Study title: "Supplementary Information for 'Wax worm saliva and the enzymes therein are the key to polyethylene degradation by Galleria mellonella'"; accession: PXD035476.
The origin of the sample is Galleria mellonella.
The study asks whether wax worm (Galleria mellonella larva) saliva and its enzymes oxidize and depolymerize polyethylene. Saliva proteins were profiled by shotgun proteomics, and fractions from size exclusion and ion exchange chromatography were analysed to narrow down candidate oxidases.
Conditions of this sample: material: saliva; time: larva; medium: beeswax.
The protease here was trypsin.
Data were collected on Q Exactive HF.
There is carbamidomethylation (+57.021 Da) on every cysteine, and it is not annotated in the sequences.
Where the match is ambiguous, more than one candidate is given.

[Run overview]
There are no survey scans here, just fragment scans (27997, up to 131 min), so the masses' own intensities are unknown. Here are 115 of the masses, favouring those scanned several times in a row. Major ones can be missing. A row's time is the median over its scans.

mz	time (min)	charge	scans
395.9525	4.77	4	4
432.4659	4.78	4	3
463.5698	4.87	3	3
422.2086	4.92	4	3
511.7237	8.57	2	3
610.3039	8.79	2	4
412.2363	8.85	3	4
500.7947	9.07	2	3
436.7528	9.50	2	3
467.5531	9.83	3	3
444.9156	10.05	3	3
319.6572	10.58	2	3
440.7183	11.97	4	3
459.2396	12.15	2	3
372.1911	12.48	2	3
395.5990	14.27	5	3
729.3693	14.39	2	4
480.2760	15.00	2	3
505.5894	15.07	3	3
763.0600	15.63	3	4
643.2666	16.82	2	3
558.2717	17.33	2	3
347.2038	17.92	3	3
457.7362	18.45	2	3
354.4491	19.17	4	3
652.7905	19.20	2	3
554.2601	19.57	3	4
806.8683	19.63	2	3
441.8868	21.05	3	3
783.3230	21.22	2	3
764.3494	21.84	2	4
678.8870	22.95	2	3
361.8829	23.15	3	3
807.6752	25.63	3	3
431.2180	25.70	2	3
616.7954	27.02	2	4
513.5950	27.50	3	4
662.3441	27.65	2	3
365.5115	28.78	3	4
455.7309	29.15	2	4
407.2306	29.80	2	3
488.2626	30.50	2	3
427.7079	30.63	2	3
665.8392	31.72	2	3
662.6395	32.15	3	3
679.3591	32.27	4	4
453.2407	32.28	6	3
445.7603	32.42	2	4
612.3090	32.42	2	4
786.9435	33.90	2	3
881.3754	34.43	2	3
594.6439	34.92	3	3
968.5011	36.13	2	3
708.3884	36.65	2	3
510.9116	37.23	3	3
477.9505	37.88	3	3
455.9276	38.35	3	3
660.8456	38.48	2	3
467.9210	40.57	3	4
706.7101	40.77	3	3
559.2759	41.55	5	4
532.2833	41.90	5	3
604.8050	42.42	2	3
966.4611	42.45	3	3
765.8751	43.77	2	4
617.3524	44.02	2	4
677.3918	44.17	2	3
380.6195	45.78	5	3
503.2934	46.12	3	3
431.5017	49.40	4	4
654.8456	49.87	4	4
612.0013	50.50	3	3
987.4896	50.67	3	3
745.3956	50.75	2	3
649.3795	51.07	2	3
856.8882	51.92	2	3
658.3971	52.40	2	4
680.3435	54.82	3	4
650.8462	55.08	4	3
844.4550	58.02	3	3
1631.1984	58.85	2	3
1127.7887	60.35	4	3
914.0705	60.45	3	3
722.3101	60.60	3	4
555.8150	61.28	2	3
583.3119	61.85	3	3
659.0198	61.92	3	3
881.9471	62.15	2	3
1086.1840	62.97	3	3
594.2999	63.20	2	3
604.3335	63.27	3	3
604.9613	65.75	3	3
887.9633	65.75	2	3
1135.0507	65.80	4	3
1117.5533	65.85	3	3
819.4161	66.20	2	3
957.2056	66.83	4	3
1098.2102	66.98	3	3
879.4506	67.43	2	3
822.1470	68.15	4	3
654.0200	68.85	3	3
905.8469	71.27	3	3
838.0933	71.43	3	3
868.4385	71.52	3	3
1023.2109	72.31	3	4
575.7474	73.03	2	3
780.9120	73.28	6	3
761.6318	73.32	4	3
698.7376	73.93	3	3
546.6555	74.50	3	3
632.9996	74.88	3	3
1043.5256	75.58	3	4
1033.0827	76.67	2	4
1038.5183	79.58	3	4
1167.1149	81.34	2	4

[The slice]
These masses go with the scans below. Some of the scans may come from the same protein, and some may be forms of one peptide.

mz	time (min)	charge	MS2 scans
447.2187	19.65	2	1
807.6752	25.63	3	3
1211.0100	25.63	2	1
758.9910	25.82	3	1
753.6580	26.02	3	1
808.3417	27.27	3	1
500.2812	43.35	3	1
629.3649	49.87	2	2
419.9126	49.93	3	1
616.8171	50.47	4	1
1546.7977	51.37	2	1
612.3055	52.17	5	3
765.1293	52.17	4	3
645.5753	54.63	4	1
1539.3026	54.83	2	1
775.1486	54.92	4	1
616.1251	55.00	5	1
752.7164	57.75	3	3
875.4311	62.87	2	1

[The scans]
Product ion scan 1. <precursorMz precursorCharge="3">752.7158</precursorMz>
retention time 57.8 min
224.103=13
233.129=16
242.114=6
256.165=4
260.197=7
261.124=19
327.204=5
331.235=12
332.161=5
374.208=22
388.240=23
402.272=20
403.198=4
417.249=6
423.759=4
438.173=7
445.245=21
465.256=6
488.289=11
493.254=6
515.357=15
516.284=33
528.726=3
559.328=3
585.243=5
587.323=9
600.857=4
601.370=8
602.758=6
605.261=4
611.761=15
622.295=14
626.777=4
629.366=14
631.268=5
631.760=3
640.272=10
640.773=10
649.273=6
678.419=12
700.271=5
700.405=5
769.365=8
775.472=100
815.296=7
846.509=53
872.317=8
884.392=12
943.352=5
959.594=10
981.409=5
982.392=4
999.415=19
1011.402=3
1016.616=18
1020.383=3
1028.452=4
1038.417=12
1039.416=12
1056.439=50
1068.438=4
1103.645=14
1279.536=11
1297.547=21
Best match: AIGNHEFDDGPSGLAPYLAALK, high
Source protein: apyrase (Apl, A0A3G1T1Q5)
Assignments:
- y2, 260.20
- y3, 331.24
- y4, 402.27
- y5, 515.36
- y6, 678.42
- y7, 775.47
- y7++, 388.24
- y8, 846.51
- y8++, 423.76
- y9, 959.59
- y10, 1016.62
- y11, 1103.65
- y12++, 600.86
- y13++, 629.37
- b5, 493.25
- b6, 622.30
- b7, 769.37
- b8, 884.39
- b9, 999.42
- b10, 1056.44
- b10++, 528.73
- b13, 1297.55
- b13++, 649.27
- b9-H2O, 981.41
- b9-NH3, 982.39
- b10-NH3, 1039.42
- b12-H2O++, 611.76
- b13-H2O, 1279.54
- b13-H2O++, 640.27
- a5, 465.26
- a10, 1028.45
- internal-GPS-H2O, 224.10
- internal-PY-CO, 233.13
- internal-GPS, 242.11
- internal-LAA, 256.17
- internal-PY, 261.12
- internal-APY, 332.16
- internal-PYL, 374.21
- internal-GNHE, 438.17
- internal-LAPY, 445.25
- internal-PYLAA, 516.28
- b13-H2O++ isotope, 640.77

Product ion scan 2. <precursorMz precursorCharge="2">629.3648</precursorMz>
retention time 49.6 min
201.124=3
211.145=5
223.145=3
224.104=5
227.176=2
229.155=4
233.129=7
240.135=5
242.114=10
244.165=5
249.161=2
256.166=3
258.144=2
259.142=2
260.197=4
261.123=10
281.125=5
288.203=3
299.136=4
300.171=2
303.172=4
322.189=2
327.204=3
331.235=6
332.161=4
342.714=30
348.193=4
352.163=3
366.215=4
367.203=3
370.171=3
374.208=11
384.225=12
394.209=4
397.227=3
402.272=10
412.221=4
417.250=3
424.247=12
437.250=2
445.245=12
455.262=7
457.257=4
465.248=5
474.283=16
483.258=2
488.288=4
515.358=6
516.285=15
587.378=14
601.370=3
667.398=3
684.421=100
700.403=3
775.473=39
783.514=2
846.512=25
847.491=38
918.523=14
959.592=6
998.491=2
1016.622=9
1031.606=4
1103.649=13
Against scan 1, the neutral mass is about 998.41 Da lighter. The peaks in common include that scan's y3, y4, y5, y7, y8, y9, y10 and y11. Moved by the same mass: scan 1's b13 to 299.14 (b4 here).
Best match: GPSGLAPYLAALK, high
Source protein: apyrase (Apl, A0A3G1T1Q5)
Assignments:
- y2, 260.20
- y3, 331.24
- y4, 402.27
- y5, 515.36
- y7, 775.47
- y8, 846.51
- y9, 959.59
- y10, 1016.62
- y11, 1103.65
- b3, 242.11
- b4, 299.14
- b5, 412.22
- b6, 483.26
- b3-H2O, 224.10
- b4-H2O, 281.13
- b5-H2O, 394.21
- b6-H2O, 465.25
- a5, 384.23
- a6, 455.26
- internal-SGL-H2O, 240.14
- internal-LAA, 256.17
- internal-SGL, 258.14
- internal-APY, 332.16
- internal-YLA, 348.19
- internal-PYL, 374.21
- internal-LAPY, 445.25
- internal-PYLAA, 516.29

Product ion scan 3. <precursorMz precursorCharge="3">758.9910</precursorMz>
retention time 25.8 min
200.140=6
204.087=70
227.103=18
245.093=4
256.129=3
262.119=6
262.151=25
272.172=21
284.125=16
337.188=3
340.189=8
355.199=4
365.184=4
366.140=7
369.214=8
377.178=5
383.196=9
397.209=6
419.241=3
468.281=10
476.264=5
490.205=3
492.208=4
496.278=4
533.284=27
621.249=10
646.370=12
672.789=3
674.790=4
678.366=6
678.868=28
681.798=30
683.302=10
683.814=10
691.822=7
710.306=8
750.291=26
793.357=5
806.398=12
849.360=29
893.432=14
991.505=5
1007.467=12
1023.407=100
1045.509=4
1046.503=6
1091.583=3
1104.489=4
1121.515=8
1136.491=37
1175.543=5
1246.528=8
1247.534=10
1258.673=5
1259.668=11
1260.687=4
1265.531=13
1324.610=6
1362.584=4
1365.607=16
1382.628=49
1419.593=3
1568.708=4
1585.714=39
Best match: FNNNSCLGGFPR plus an N-glycan of composition HexNAc2Hex3 (+892.317 Da), site not determined, fairly high
Source protein: apyrase (Apl, A0A3G1T1Q5)
Assignments:
- y2, 272.17
- y3, 419.24
- y4, 476.26
- y5, 533.28
- y6, 646.37
- y7, 806.40
- y8, 893.43
- y9, 1007.47
- y10, 1121.52
- b2, 262.12
- b4, 490.21
- y10-NH3, 1104.49
- b2-NH3, 245.09
- oxonium HexNAc, 204.09
- oxonium HexHexNAc, 366.14
- Y0++, 691.82
- Y1++, 793.36
- Y0, 1382.63
- Y1, 1585.71

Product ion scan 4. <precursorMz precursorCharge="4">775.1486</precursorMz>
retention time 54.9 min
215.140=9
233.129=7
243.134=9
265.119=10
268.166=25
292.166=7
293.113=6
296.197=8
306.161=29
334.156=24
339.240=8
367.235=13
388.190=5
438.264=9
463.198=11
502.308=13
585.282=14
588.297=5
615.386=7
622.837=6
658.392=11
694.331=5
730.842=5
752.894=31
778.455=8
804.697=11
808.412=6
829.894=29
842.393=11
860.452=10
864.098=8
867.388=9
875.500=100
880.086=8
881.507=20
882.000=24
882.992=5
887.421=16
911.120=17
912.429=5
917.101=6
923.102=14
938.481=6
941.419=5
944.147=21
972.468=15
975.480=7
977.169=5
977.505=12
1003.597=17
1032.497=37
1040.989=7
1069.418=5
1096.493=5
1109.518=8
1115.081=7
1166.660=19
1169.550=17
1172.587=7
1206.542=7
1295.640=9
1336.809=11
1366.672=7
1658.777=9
Best match: APVVAANMDTTNEPSLQGLYKPYIVVER + a sodium ion in place of a proton (+21.982 Da) (site open), low
Source protein: apyrase (Apl, A0A3G1T1Q5), if the peptide is right
Assignments:
- y4, 502.31
- y5, 615.39
- y6, 778.46
- y7, 875.50
- y8, 1003.60
- y9, 1166.66
- y15++, 881.51
- y19++, 1115.08
- y20++, 1172.59
- y24+++, 911.12
- y25+++, 944.15
- y26+++, 977.17
- b3, 268.17
- b4, 367.24
- b5, 438.26
- a4, 339.24
- internal-PVV, 296.20
- y26+++ isotope, 977.51

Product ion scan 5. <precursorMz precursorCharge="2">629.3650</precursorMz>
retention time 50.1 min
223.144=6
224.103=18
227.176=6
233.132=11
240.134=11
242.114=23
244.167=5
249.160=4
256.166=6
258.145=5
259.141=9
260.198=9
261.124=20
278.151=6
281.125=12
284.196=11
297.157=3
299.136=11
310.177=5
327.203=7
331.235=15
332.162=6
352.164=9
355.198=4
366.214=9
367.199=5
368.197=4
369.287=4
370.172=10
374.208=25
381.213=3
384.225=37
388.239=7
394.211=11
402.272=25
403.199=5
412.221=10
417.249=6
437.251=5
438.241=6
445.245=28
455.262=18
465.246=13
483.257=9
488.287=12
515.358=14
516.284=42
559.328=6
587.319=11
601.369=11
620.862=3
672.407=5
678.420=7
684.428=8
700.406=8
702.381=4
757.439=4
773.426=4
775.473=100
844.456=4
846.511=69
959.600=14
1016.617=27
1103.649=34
Same precursor as scan 2. The peaks in common include scan 2's y3, y4, y5, y7, y8, y9, y10 and y11.
Best match: GPSGLAPYLAALK, high
Source protein: apyrase (Apl, A0A3G1T1Q5)
Assignments:
- y2, 260.20
- y3, 331.24
- y4, 402.27
- y5, 515.36
- y6, 678.42
- y7, 775.47
- y7++, 388.24
- y8, 846.51
- y9, 959.60
- y10, 1016.62
- y11, 1103.65
- b3, 242.11
- b4, 299.14
- b5, 412.22
- b6, 483.26
- b3-H2O, 224.10
- b4-H2O, 281.13
- b5-H2O, 394.21
- b6-H2O, 465.25
- a5, 384.23
- a6, 455.26
- internal-SGL-H2O, 240.13
- internal-LAA, 256.17
- internal-SGL, 258.15
- internal-PY, 261.12
- internal-APY, 332.16
- internal-PSGL, 355.20
- internal-PYL, 374.21
- internal-LAPY, 445.25
- internal-PYLAA, 516.28

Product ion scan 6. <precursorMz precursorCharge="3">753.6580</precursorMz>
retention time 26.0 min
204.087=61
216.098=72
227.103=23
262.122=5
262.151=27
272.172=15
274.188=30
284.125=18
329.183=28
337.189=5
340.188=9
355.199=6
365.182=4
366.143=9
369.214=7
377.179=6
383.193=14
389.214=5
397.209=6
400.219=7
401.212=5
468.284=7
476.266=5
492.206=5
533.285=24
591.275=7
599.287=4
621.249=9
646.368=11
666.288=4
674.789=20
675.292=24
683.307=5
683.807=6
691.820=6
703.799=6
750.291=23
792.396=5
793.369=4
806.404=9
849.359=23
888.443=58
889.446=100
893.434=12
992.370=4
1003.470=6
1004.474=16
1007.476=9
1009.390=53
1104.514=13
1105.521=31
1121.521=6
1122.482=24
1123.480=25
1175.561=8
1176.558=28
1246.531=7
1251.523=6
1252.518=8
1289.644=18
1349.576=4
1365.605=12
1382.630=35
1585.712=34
Best match: FNNNSCLGGFPR plus an N-glycan near 876 Da; its composition is open, fairly high
Source protein: apyrase (Apl, A0A3G1T1Q5)
Assignments:
- y2, 272.17
- y4, 476.27
- y5, 533.29
- y6, 646.37
- y7, 806.40
- y8, 893.43
- y9, 1007.48
- y10, 1121.52
- b2, 262.12
- oxonium HexNAc, 204.09
- oxonium HexHexNAc, 366.14
- Y0++, 691.82
- Y1++, 793.37
- Y0, 1382.63
- Y1, 1585.71

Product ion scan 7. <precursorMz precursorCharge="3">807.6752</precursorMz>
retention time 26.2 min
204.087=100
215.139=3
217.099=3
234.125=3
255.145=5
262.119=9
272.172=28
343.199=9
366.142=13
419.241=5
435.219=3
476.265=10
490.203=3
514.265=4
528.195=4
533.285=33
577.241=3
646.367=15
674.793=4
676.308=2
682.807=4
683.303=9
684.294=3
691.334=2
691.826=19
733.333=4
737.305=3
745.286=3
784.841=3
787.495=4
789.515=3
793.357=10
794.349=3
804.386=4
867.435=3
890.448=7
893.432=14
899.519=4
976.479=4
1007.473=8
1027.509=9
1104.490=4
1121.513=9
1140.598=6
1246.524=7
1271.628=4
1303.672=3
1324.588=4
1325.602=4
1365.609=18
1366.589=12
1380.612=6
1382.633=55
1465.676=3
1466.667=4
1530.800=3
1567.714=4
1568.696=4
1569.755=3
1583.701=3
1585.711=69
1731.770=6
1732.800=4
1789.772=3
Best match: FNNNSCLGGFPR plus an N-glycan of composition HexNAc2Hex3Fuc1 (+1038.375 Da), site not determined, fairly high
Source protein: apyrase (Apl, A0A3G1T1Q5)
Assignments:
- y2, 272.17
- y3, 419.24
- y4, 476.27
- y5, 533.29
- y6, 646.37
- y8, 893.43
- y9, 1007.47
- y10, 1121.51
- b2, 262.12
- b4, 490.20
- b5, 577.24
- y2-NH3, 255.15
- y10-NH3, 1104.49
- a2, 234.13
- oxonium HexNAc, 204.09
- oxonium HexHexNAc, 366.14
- oxonium Hex2HexNAc, 528.20
- Y0++, 691.83
- Y1++, 793.36
- Y0, 1382.63
- Y1, 1585.71
- Y1+Fuc, 1731.77

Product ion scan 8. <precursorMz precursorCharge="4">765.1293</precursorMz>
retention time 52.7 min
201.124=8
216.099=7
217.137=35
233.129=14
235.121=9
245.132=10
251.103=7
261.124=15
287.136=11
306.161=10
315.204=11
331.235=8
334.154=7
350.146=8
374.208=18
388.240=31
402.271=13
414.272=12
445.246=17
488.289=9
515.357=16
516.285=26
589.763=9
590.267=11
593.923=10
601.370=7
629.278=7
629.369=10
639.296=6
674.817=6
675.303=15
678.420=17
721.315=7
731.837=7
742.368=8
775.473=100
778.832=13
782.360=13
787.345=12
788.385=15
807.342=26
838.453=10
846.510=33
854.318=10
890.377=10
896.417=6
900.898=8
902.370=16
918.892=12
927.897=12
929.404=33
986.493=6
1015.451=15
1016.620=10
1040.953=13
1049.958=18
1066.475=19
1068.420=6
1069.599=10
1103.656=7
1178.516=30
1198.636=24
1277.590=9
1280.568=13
Relative to scan 1, the neutral mass is about 801.36 Da heavier. The peaks in common include that scan's y5, y6, y7, y7++, y8, y10, y11 and y13++. Moved by the same mass, divided by the ion's charge: that scan's b10++ to 929.40 (b17++ here), b13++ to 1049.96 (b20++ here).
Best match: MLPHDAHAIGNHEFDDGPSGLAPYLAALK, fairly high
Source protein: apyrase (Apl, A0A3G1T1Q5)
Assignments:
- y3, 331.24
- y4, 402.27
- y5, 515.36
- y6, 678.42
- y7, 775.47
- y7++, 388.24
- y8, 846.51
- y10, 1016.62
- y11, 1103.66
- y13++, 629.37
- b2, 245.13
- b9, 986.49
- b16++, 900.90
- b17++, 929.40
- b20++, 1049.96
- b12-NH3, 1277.59
- b12-NH3++, 639.30
- b20-H2O++, 1040.95
- a2, 217.14
- internal-PY-CO, 233.13
- internal-PH, 235.12
- internal-PY, 261.12
- internal-PHD, 350.15
- internal-PYL, 374.21
- internal-LAPY, 445.25
- internal-PYLAA, 516.29
- internal-PHDAHA, 629.28

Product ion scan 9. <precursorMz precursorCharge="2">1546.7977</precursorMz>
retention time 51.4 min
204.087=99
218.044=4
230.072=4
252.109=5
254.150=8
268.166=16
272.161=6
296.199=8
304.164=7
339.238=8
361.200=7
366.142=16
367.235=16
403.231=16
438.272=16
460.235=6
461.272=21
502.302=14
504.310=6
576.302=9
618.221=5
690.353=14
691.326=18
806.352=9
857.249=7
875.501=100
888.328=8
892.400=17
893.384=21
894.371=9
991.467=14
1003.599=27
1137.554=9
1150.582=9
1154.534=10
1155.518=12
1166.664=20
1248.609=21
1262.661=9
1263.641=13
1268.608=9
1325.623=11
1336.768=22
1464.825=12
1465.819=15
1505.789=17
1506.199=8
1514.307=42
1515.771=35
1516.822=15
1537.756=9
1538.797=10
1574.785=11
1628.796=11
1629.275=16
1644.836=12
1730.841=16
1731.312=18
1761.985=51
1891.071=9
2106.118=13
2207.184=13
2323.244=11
Best match: APVVAANM(ox)DTTNEPSLQGLYKPYIVVER picked at isotope +1, high
Source protein: apyrase (Apl, A0A3G1T1Q5)
Assignments:
- y2, 304.16
- y3, 403.23
- y4, 502.30
- y7, 875.50
- y8, 1003.60
- y9, 1166.66
- y11, 1336.77
- y12, 1464.83
- y15, 1761.99
- y18, 2106.12
- y19, 2207.18
- b3, 268.17
- b4, 367.24
- b5, 438.27
- b12-CH4SO, 1137.55
- a4, 339.24
- prec-CH4SO++, 1514.31
- internal-PVV, 296.20
- y12 isotope, 1465.82

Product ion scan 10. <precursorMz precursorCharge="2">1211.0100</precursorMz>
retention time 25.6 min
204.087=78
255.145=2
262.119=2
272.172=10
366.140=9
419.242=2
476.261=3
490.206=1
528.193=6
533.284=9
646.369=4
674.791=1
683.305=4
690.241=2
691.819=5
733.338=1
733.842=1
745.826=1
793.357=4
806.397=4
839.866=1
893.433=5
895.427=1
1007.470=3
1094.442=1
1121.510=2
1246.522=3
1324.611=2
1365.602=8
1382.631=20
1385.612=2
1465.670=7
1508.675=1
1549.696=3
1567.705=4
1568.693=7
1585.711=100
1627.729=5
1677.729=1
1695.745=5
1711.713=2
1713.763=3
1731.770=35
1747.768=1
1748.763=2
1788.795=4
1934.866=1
Best match: FNNNSCLGGFPR with an N-glycan of composition HexNAc2Hex3Fuc1 (+1038.375 Da) (unlocalised), fairly high
Source protein: apyrase (Apl, A0A3G1T1Q5)
Assignments:
- y2, 272.17
- y3, 419.24
- y4, 476.26
- y5, 533.28
- y6, 646.37
- y7, 806.40
- y8, 893.43
- y9, 1007.47
- y10, 1121.51
- b2, 262.12
- b4, 490.21
- y2-NH3, 255.15
- b10-NH3, 1094.44
- oxonium HexNAc, 204.09
- oxonium HexHexNAc, 366.14
- oxonium Hex2HexNAc, 528.19
- Y0++, 691.82
- Y1++, 793.36
- Y0, 1382.63
- Y1, 1585.71
- Y1+Fuc, 1731.77
- Y2, 1788.80
- Y2+Fuc, 1934.87

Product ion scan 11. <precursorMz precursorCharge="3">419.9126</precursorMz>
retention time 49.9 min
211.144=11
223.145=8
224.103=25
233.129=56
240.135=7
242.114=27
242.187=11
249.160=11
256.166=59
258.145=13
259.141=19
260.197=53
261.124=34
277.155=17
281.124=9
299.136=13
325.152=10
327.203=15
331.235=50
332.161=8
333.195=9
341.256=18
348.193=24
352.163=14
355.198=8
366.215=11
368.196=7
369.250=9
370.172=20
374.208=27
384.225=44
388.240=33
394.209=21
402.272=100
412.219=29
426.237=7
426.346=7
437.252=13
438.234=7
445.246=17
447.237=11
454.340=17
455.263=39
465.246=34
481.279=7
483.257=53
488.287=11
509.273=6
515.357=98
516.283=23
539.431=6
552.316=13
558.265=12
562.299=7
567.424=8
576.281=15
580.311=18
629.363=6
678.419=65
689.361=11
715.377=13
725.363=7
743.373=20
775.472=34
The same neutral mass as scan 5, in a different charge state and at about the same time. The peaks in common include that scan's b6, y2, y3, y4, y5, y6, y7 and y7++.
Best match: GPSGLAPYLAALK, high
Source protein: apyrase (Apl, A0A3G1T1Q5)
Assignments:
- y2, 260.20
- y3, 331.24
- y4, 402.27
- y5, 515.36
- y6, 678.42
- y7, 775.47
- y7++, 388.24
- b3, 242.11
- b4, 299.14
- b5, 412.22
- b6, 483.26
- b7, 580.31
- b8, 743.37
- y2-H2O, 242.19
- b3-H2O, 224.10
- b4-H2O, 281.12
- b5-H2O, 394.21
- b6-H2O, 465.25
- b7-H2O, 562.30
- b8-H2O, 725.36
- a5, 384.23
- a6, 455.26
- a7, 552.32
- a8, 715.38
- prec++, 629.36
- internal-PY-CO, 233.13
- internal-SGL-H2O, 240.14
- internal-YL-CO, 249.16
- internal-LAA, 256.17
- internal-SGL, 258.15
- internal-PY, 261.12
- internal-YL, 277.16
- internal-APY, 332.16
- internal-YLA, 348.19
- internal-PSGL, 355.20
- internal-LAAL, 369.25
- internal-PYL, 374.21
- internal-PSGLA, 426.24
- internal-LAPY, 445.25
- internal-PYLAA, 516.28

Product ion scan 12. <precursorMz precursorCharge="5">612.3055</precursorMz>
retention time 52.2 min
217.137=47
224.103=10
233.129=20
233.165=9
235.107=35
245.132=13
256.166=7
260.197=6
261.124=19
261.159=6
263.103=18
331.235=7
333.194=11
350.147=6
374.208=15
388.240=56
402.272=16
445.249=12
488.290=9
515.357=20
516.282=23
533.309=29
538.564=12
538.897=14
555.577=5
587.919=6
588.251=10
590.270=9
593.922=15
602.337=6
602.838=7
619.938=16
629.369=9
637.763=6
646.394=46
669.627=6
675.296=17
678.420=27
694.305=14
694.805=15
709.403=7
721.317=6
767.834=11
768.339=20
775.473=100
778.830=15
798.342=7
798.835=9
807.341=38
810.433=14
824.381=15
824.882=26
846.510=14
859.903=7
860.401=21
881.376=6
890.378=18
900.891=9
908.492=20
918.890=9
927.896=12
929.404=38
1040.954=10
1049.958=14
The same neutral mass as scan 8, in a different charge state. Recurring here: scan 8's y3, y4, y5, y6, y7, y7++, y8 and y13++.
Best match: MLPHDAHAIGNHEFDDGPSGLAPYLAALK, fairly high
Source protein: apyrase (Apl, A0A3G1T1Q5)
Assignments:
- y2, 260.20
- y3, 331.24
- y4, 402.27
- y5, 515.36
- y6, 678.42
- y7, 775.47
- y7++, 388.24
- y8, 846.51
- y13++, 629.37
- b2, 245.13
- b16++, 900.89
- b17++, 929.40
- b17+++, 619.94
- b20++, 1049.96
- b20-H2O++, 1040.95
- a2, 217.14
- internal-LAA, 256.17
- internal-PHD, 350.15
- internal-PYL, 374.21
- internal-PYLAA, 516.28

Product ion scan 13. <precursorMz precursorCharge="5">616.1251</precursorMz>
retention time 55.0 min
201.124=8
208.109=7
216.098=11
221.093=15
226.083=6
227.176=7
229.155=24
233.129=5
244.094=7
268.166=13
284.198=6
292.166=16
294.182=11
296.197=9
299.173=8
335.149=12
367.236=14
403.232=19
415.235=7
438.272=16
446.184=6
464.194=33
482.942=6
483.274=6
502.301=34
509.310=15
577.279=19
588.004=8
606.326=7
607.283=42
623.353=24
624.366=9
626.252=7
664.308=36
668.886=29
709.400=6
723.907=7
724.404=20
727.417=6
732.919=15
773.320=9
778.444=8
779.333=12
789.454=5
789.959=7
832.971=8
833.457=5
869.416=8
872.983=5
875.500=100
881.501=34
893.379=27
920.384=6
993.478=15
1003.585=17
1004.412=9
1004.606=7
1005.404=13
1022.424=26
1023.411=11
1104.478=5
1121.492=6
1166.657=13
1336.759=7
Best match: APVVAANMDTTNEPSLQGLYKPYIVVER picked at isotope +1, high
Source protein: apyrase (Apl, A0A3G1T1Q5)
Assignments:
- y3, 403.23
- y4, 502.30
- y6, 778.44
- y7, 875.50
- y8, 1003.59
- y9, 1166.66
- y11, 1336.76
- y11++, 668.89
- y12++, 732.92
- y13++, 789.45
- y14++, 832.97
- y15++, 881.50
- y15+++, 588.00
- b3, 268.17
- b4, 367.24
- b5, 438.27
- b6, 509.31
- b7, 623.35
- b9, 869.42
- y12-H2O++, 723.91
- y12-NH3++, 724.40
- y15-NH3++, 872.98
- b7-NH3, 606.33
- internal-SL, 201.12
- internal-TN, 216.10
- internal-NE-H2O, 226.08
- internal-NE, 244.09
- internal-YK, 292.17
- internal-PVV, 296.20
- internal-LQG, 299.17
- y13++ isotope, 789.96

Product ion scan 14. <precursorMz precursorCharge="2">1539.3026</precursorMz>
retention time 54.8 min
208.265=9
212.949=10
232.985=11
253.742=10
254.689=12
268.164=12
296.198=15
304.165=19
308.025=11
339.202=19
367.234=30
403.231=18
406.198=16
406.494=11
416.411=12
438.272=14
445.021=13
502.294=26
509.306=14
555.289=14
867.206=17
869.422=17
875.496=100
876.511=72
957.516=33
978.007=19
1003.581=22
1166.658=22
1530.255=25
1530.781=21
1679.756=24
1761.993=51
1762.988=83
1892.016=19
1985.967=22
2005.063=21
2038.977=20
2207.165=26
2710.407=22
Best match: APVVAANMDTTNEPSLQGLYKPYIVVER picked at isotope +2, fairly high
Source protein: apyrase (Apl, A0A3G1T1Q5)
Assignments:
- y2, 304.17
- y3, 403.23
- y4, 502.29
- y7, 875.50
- y8, 1003.58
- y9, 1166.66
- y15, 1761.99
- y17, 2005.06
- y19, 2207.17
- b3, 268.16
- b4, 367.23
- b5, 438.27
- b6, 509.31
- b9, 869.42
- internal-PVV, 296.20
- y15 isotope, 1762.99

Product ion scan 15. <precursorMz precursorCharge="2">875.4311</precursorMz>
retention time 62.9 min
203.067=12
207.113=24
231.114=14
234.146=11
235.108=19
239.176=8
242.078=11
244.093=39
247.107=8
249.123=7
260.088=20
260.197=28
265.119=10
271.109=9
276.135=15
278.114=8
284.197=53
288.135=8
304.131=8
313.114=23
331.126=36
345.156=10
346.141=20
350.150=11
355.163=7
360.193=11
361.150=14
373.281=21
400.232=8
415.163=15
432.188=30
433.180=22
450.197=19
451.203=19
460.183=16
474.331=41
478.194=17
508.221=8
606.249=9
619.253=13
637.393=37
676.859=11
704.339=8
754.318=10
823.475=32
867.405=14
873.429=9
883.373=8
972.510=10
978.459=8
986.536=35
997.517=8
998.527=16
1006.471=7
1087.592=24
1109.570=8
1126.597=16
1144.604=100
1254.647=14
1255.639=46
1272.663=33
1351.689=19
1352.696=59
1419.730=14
Best match: AGDSFQGTYWYTLLK, high
Source protein: apyrase (Apl, A0A3G1T1Q5)
Assignments:
- y2, 260.20
- y3, 373.28
- y4, 474.33
- y5, 637.39
- y6, 823.48
- y7, 986.54
- y8, 1087.59
- y9, 1144.60
- y10, 1272.66
- y11, 1419.73
- b3, 244.09
- b4, 331.13
- b5, 478.19
- b6, 606.25
- y9-H2O, 1126.60
- y10-H2O, 1254.65
- y10-NH3, 1255.64
- b4-H2O, 313.11
- b5-H2O, 460.18
- a5, 450.20
- internal-DS, 203.07
- internal-SF-CO, 207.11
- internal-SF, 235.11
- internal-GDS-H2O, 242.08
- internal-TY-H2O, 247.11
- internal-GDS, 260.09
- internal-TY, 265.12
- internal-FQ, 276.14
- internal-YW, 350.15
- internal-GTYW, 508.22

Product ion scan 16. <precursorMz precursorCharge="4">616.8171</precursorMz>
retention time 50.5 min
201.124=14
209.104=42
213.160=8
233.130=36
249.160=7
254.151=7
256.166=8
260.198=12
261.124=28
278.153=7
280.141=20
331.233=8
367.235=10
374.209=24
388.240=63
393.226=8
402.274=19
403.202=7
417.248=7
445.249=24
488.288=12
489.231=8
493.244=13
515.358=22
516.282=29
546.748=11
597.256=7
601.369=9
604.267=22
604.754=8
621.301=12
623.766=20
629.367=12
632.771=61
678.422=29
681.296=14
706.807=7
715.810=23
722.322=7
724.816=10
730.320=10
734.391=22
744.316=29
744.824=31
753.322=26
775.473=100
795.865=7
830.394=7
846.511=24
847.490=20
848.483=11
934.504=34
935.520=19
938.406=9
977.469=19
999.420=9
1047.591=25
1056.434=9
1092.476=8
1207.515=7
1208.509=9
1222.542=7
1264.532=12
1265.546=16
Against scan 1, this peptide measures about 208.11 Da heavier. Recurring here: scan 1's y3, y4, y5, y6, y7, y7++, y8 and y13++. Moved by the same mass, divided by the ion's charge: scan 1's b6 to 830.39 (b8 here), b7 to 977.47 (b9 here), b9 to 1207.52 (b11 here), b10 to 1264.53 (b12 here), b10++ to 632.77 (b12++ here).
Best match: AHAIGNHEFDDGPSGLAPYLAALK, high
Source protein: apyrase (Apl, A0A3G1T1Q5)
Assignments:
- y2, 260.20
- y3, 331.23
- y4, 402.27
- y5, 515.36
- y6, 678.42
- y7, 775.47
- y7++, 388.24
- y8, 846.51
- y13++, 629.37
- b2, 209.10
- b3, 280.14
- b4, 393.23
- b8, 830.39
- b9, 977.47
- b9++, 489.23
- b10++, 546.75
- b11, 1207.52
- b11++, 604.27
- b12, 1264.53
- b12++, 632.77
- b13++, 681.30
- b14++, 724.82
- b15++, 753.32
- b12-H2O++, 623.77
- b14-H2O++, 715.81
- b15-H2O++, 744.32
- internal-PY-CO, 233.13
- internal-LAA, 256.17
- internal-PY, 261.12
- internal-PYL, 374.21
- internal-LAPY, 445.25
- internal-PYLAA, 516.28
- b15-H2O++ isotope, 744.82
- b11 isotope, 1208.51
- b12 isotope, 1265.55

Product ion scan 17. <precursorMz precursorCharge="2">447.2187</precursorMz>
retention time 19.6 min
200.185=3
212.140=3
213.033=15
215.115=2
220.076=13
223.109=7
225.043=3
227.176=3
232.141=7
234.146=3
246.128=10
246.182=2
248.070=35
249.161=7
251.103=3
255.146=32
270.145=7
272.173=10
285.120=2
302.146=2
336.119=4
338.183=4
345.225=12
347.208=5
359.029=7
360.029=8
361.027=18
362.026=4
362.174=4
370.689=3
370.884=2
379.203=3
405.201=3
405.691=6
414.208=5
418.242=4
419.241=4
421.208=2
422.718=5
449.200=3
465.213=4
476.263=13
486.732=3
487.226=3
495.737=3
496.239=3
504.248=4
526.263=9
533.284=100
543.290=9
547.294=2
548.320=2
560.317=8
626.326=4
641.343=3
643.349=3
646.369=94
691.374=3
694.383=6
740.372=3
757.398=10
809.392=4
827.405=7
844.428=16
Best match: SCLGGFPR, high
Source protein: apyrase (Apl, A0A3G1T1Q5)
Assignments:
- y2, 272.17
- y3, 419.24
- y4, 476.26
- y5, 533.28
- y6, 646.37
- b2, 248.07
- y2-NH3, 255.15
- a2, 220.08

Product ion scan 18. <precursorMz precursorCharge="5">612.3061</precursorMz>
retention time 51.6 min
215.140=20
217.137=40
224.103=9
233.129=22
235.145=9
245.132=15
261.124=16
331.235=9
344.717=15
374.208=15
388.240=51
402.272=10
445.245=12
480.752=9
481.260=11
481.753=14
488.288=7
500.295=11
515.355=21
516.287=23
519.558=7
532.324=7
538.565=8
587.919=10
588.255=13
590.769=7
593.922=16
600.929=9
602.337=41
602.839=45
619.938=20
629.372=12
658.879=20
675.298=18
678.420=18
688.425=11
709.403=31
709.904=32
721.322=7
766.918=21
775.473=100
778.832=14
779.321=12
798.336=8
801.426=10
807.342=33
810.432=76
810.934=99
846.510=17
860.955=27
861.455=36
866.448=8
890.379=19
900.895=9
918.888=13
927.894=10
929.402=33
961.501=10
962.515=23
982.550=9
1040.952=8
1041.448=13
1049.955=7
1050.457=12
Same precursor as scan 12. The peaks in common include that scan's b20++, y3, y4, y5, y6, y7, y7++ and y8.
Best match: MLPHDAHAIGNHEFDDGPSGLAPYLAALK, fairly high
Source protein: apyrase (Apl, A0A3G1T1Q5)
Assignments:
- y3, 331.24
- y4, 402.27
- y5, 515.36
- y6, 678.42
- y7, 775.47
- y7++, 388.24
- y8, 846.51
- b2, 245.13
- b16++, 900.90
- b16+++, 600.93
- b17++, 929.40
- b17+++, 619.94
- b20++, 1049.96
- y10-NH3++, 500.30
- b20-H2O++, 1040.95
- b20-NH3++, 1041.45
- a2, 217.14
- internal-PYL, 374.21
- internal-LAPY, 445.25
- b20++ isotope, 1050.46

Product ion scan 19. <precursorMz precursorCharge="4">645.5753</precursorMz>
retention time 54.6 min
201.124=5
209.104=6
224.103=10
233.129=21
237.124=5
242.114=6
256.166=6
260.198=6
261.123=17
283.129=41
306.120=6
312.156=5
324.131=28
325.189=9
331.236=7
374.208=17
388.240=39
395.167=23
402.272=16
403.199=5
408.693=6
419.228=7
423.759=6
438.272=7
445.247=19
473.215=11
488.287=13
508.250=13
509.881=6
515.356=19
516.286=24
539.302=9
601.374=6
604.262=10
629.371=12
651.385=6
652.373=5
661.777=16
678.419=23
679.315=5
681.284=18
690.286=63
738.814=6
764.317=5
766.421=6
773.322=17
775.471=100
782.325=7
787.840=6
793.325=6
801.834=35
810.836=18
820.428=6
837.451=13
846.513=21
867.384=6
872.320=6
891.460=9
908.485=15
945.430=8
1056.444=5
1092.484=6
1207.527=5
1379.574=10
Against scan 16, this peptide measures about 115.03 Da heavier. The peaks in common include scan 16's y3, y4, y5, y6, y7, y7++, y8 and y13++. Moved by the same mass: scan 16's b2 to 324.13 (b3 here), b3 to 395.17 (b4 here), b4 to 508.25 (b5 here), b8 to 945.43 (b9 here), b9 to 1092.48 (b10 here).
Best match: DAHAIGNHEFDDGPSGLAPYLAALK, fairly high
Source protein: apyrase (Apl, A0A3G1T1Q5)
Assignments:
- y2, 260.20
- y3, 331.24
- y4, 402.27
- y5, 515.36
- y6, 678.42
- y7, 775.47
- y7++, 388.24
- y8, 846.51
- y8++, 423.76
- y13++, 629.37
- b3, 324.13
- b4, 395.17
- b5, 508.25
- b7, 679.32
- b8++, 408.69
- b9, 945.43
- b9++, 473.22
- b10, 1092.48
- b11, 1207.53
- b11++, 604.26
- b12++, 661.78
- b13, 1379.57
- b13++, 690.29
- b14++, 738.81
- b15++, 782.33
- b16++, 810.84
- b17++, 867.38
- b3-H2O, 306.12
- b13-H2O++, 681.28
- b15-H2O++, 773.32
- b16-H2O++, 801.83
- internal-AH, 209.10
- internal-GPS-H2O, 224.10
- internal-PY-CO, 233.13
- internal-GPS, 242.11
- internal-LAA, 256.17
- internal-PY, 261.12
- internal-PYL, 374.21
- internal-YLAA, 419.23
- internal-LAPY, 445.25
- internal-PYLAA, 516.29

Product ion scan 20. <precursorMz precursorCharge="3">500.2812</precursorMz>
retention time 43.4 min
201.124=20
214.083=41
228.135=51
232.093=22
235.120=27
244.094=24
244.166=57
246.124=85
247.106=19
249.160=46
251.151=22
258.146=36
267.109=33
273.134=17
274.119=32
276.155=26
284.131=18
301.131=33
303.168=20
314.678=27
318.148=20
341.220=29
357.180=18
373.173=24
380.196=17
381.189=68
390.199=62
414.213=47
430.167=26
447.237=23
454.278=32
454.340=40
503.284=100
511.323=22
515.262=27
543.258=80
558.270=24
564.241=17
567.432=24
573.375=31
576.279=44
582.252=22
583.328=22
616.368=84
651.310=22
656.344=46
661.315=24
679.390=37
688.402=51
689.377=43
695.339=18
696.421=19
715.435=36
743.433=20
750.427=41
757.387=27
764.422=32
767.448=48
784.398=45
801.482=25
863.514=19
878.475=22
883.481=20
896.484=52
Best match: LYHEIQVLLNEK, high
Source protein: apyrase (Apl, A0A3G1T1Q5)
Assignments:
- y2, 276.16
- y3, 390.20
- y4, 503.28
- y5, 616.37
- y6, 715.44
- b3, 414.21
- b4, 543.26
- b5, 656.34
- b6, 784.40
- b7, 883.48
- y2-H2O, 258.15
- y3-NH3, 373.17
- a2, 249.16
- a4, 515.26
- internal-IQV, 341.22
- internal-LNE, 357.18
- internal-HEI, 380.20

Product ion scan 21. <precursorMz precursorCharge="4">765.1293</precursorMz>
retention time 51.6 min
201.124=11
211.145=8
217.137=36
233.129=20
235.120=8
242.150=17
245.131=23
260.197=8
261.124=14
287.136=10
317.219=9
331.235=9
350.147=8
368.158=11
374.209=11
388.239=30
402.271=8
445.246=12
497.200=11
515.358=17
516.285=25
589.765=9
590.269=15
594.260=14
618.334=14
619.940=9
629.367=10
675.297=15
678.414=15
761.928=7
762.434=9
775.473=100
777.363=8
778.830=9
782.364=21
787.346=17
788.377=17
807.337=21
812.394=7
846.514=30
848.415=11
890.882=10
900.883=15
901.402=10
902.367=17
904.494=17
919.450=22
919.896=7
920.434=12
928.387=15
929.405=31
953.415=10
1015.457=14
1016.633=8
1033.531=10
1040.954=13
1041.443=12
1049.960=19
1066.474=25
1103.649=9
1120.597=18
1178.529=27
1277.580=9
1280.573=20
The same precursor as scan 8. The peaks in common include scan 8's y5, y6, y7, y7++, y8, y10, y11 and y13++.
Best match: MLPHDAHAIGNHEFDDGPSGLAPYLAALK, high
Source protein: apyrase (Apl, A0A3G1T1Q5)
Assignments:
- y2, 260.20
- y3, 331.24
- y4, 402.27
- y5, 515.36
- y6, 678.41
- y7, 775.47
- y7++, 388.24
- y8, 846.51
- y10, 1016.63
- y11, 1103.65
- y13++, 629.37
- b2, 245.13
- b16++, 900.88
- b17++, 929.41
- b17+++, 619.94
- b20++, 1049.96
- b12-NH3, 1277.58
- b14-NH3++, 777.36
- b20-H2O++, 1040.95
- b20-NH3++, 1041.44
- a2, 217.14
- internal-LP, 211.15
- internal-PY-CO, 233.13
- internal-PH, 235.12
- internal-AIG, 242.15
- internal-PY, 261.12
- internal-PHD, 350.15
- internal-PYL, 374.21
- internal-LAPY, 445.25
- internal-PYLAA, 516.29

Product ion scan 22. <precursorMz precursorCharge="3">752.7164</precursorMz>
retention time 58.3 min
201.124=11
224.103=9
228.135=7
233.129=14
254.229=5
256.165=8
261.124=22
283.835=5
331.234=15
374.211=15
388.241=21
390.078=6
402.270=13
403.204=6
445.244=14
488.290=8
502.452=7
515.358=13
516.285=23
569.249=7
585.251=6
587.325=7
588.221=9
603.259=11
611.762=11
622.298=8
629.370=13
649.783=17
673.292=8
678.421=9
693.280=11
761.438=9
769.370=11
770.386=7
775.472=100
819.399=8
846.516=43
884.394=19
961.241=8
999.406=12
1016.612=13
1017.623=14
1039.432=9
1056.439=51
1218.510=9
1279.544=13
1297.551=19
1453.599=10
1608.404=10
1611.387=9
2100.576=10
The same precursor as scan 1. The peaks in common include that scan's y4, y5, y6, y7, y7++, y8, y10 and y13++.
Best match: AIGNHEFDDGPSGLAPYLAALK, high
Source protein: apyrase (Apl, A0A3G1T1Q5)
Assignments:
- y3, 331.23
- y4, 402.27
- y5, 515.36
- y6, 678.42
- y7, 775.47
- y7++, 388.24
- y8, 846.52
- y10, 1016.61
- y13++, 629.37
- b6, 622.30
- b7, 769.37
- b8, 884.39
- b9, 999.41
- b10, 1056.44
- b13, 1297.55
- b10-NH3, 1039.43
- b12-H2O++, 611.76
- b13-H2O, 1279.54
- internal-PY-CO, 233.13
- internal-LAA, 256.17
- internal-PY, 261.12
- internal-PYL, 374.21
- internal-LAPY, 445.24
- internal-PYLAA, 516.29
- y10 isotope, 1017.62

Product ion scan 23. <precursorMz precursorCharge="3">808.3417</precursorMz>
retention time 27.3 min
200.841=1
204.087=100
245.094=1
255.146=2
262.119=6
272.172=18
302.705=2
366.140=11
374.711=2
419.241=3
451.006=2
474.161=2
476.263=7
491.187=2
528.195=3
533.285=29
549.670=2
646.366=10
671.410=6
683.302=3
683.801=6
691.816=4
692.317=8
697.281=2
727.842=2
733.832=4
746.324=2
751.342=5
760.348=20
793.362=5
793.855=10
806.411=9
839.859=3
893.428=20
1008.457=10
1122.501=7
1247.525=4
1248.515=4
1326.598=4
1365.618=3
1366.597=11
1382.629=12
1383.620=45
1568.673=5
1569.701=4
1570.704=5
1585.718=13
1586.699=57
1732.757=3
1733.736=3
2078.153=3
Best match: FNNNSCLGGFPR carrying about 1038 Da of N-glycan of unsettled composition, taking the precursor as the M+2 isotope peak, fairly high
Source protein: apyrase (Apl, A0A3G1T1Q5)
Assignments:
- y2, 272.17
- y3, 419.24
- y4, 476.26
- y5, 533.29
- y6, 646.37
- y8, 893.43
- b2, 262.12
- y2-NH3, 255.15
- b2-NH3, 245.09
- oxonium HexNAc, 204.09
- oxonium HexHexNAc, 366.14
- oxonium Hex2HexNAc, 528.20
- Y0++, 691.82
- Y1++, 793.36
- Y0, 1382.63
- Y1, 1585.72

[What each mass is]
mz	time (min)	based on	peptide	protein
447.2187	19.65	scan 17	SCLGGFPR	Apl
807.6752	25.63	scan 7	FNNNSCLGGFPR and an N-glycan of composition HexNAc2Hex3Fuc1 (+1038.375 Da), position not fixed by the fragments	Apl
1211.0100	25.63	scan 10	FNNNSCLGGFPR + an N-glycan of composition HexNAc2Hex3Fuc1 (+1038.375 Da) (site open)	Apl
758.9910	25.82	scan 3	FNNNSCLGGFPR with an N-glycan of composition HexNAc2Hex3 (+892.317 Da) (unlocalised)	Apl
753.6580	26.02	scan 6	FNNNSCLGGFPR carrying about 876 Da of N-glycan of unsettled composition	Apl
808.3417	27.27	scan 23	FNNNSCLGGFPR plus an N-glycan near 1038 Da; its composition is open, taking the precursor as the M+2 isotope peak	Apl
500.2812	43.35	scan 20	LYHEIQVLLNEK	Apl
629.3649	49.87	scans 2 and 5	GPSGLAPYLAALK	Apl
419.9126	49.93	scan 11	GPSGLAPYLAALK	Apl
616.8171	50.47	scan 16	AHAIGNHEFDDGPSGLAPYLAALK	Apl
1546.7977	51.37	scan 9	APVVAANM(ox)DTTNEPSLQGLYKPYIVVER picked at isotope +1	Apl
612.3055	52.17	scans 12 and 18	MLPHDAHAIGNHEFDDGPSGLAPYLAALK	Apl
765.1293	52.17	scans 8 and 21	MLPHDAHAIGNHEFDDGPSGLAPYLAALK	Apl
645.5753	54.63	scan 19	DAHAIGNHEFDDGPSGLAPYLAALK	Apl
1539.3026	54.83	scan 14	APVVAANMDTTNEPSLQGLYKPYIVVER picked at isotope +2	Apl
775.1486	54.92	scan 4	APVVAANMDTTNEPSLQGLYKPYIVVER plus a sodium ion in place of a proton (+21.982 Da), site not determined (only a guess)	Apl, if the peptide is right
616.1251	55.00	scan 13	APVVAANMDTTNEPSLQGLYKPYIVVER picked at isotope +1	Apl
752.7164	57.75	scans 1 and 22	AIGNHEFDDGPSGLAPYLAALK	Apl
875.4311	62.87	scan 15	AGDSFQGTYWYTLLK	Apl

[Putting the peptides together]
- Scans 1, 2, 3, 5, 6, 7, 8, 9, 10, 11, 12, 13, 14, 15, 16, 17, 18, 19, 20, 21, 22 and 23: 10 peptides of apyrase (Apl, A0A3G1T1Q5). These scans cover residues 58-81, 89-103 and 113-169 of its 545 residues. Scan 4 may belong here too.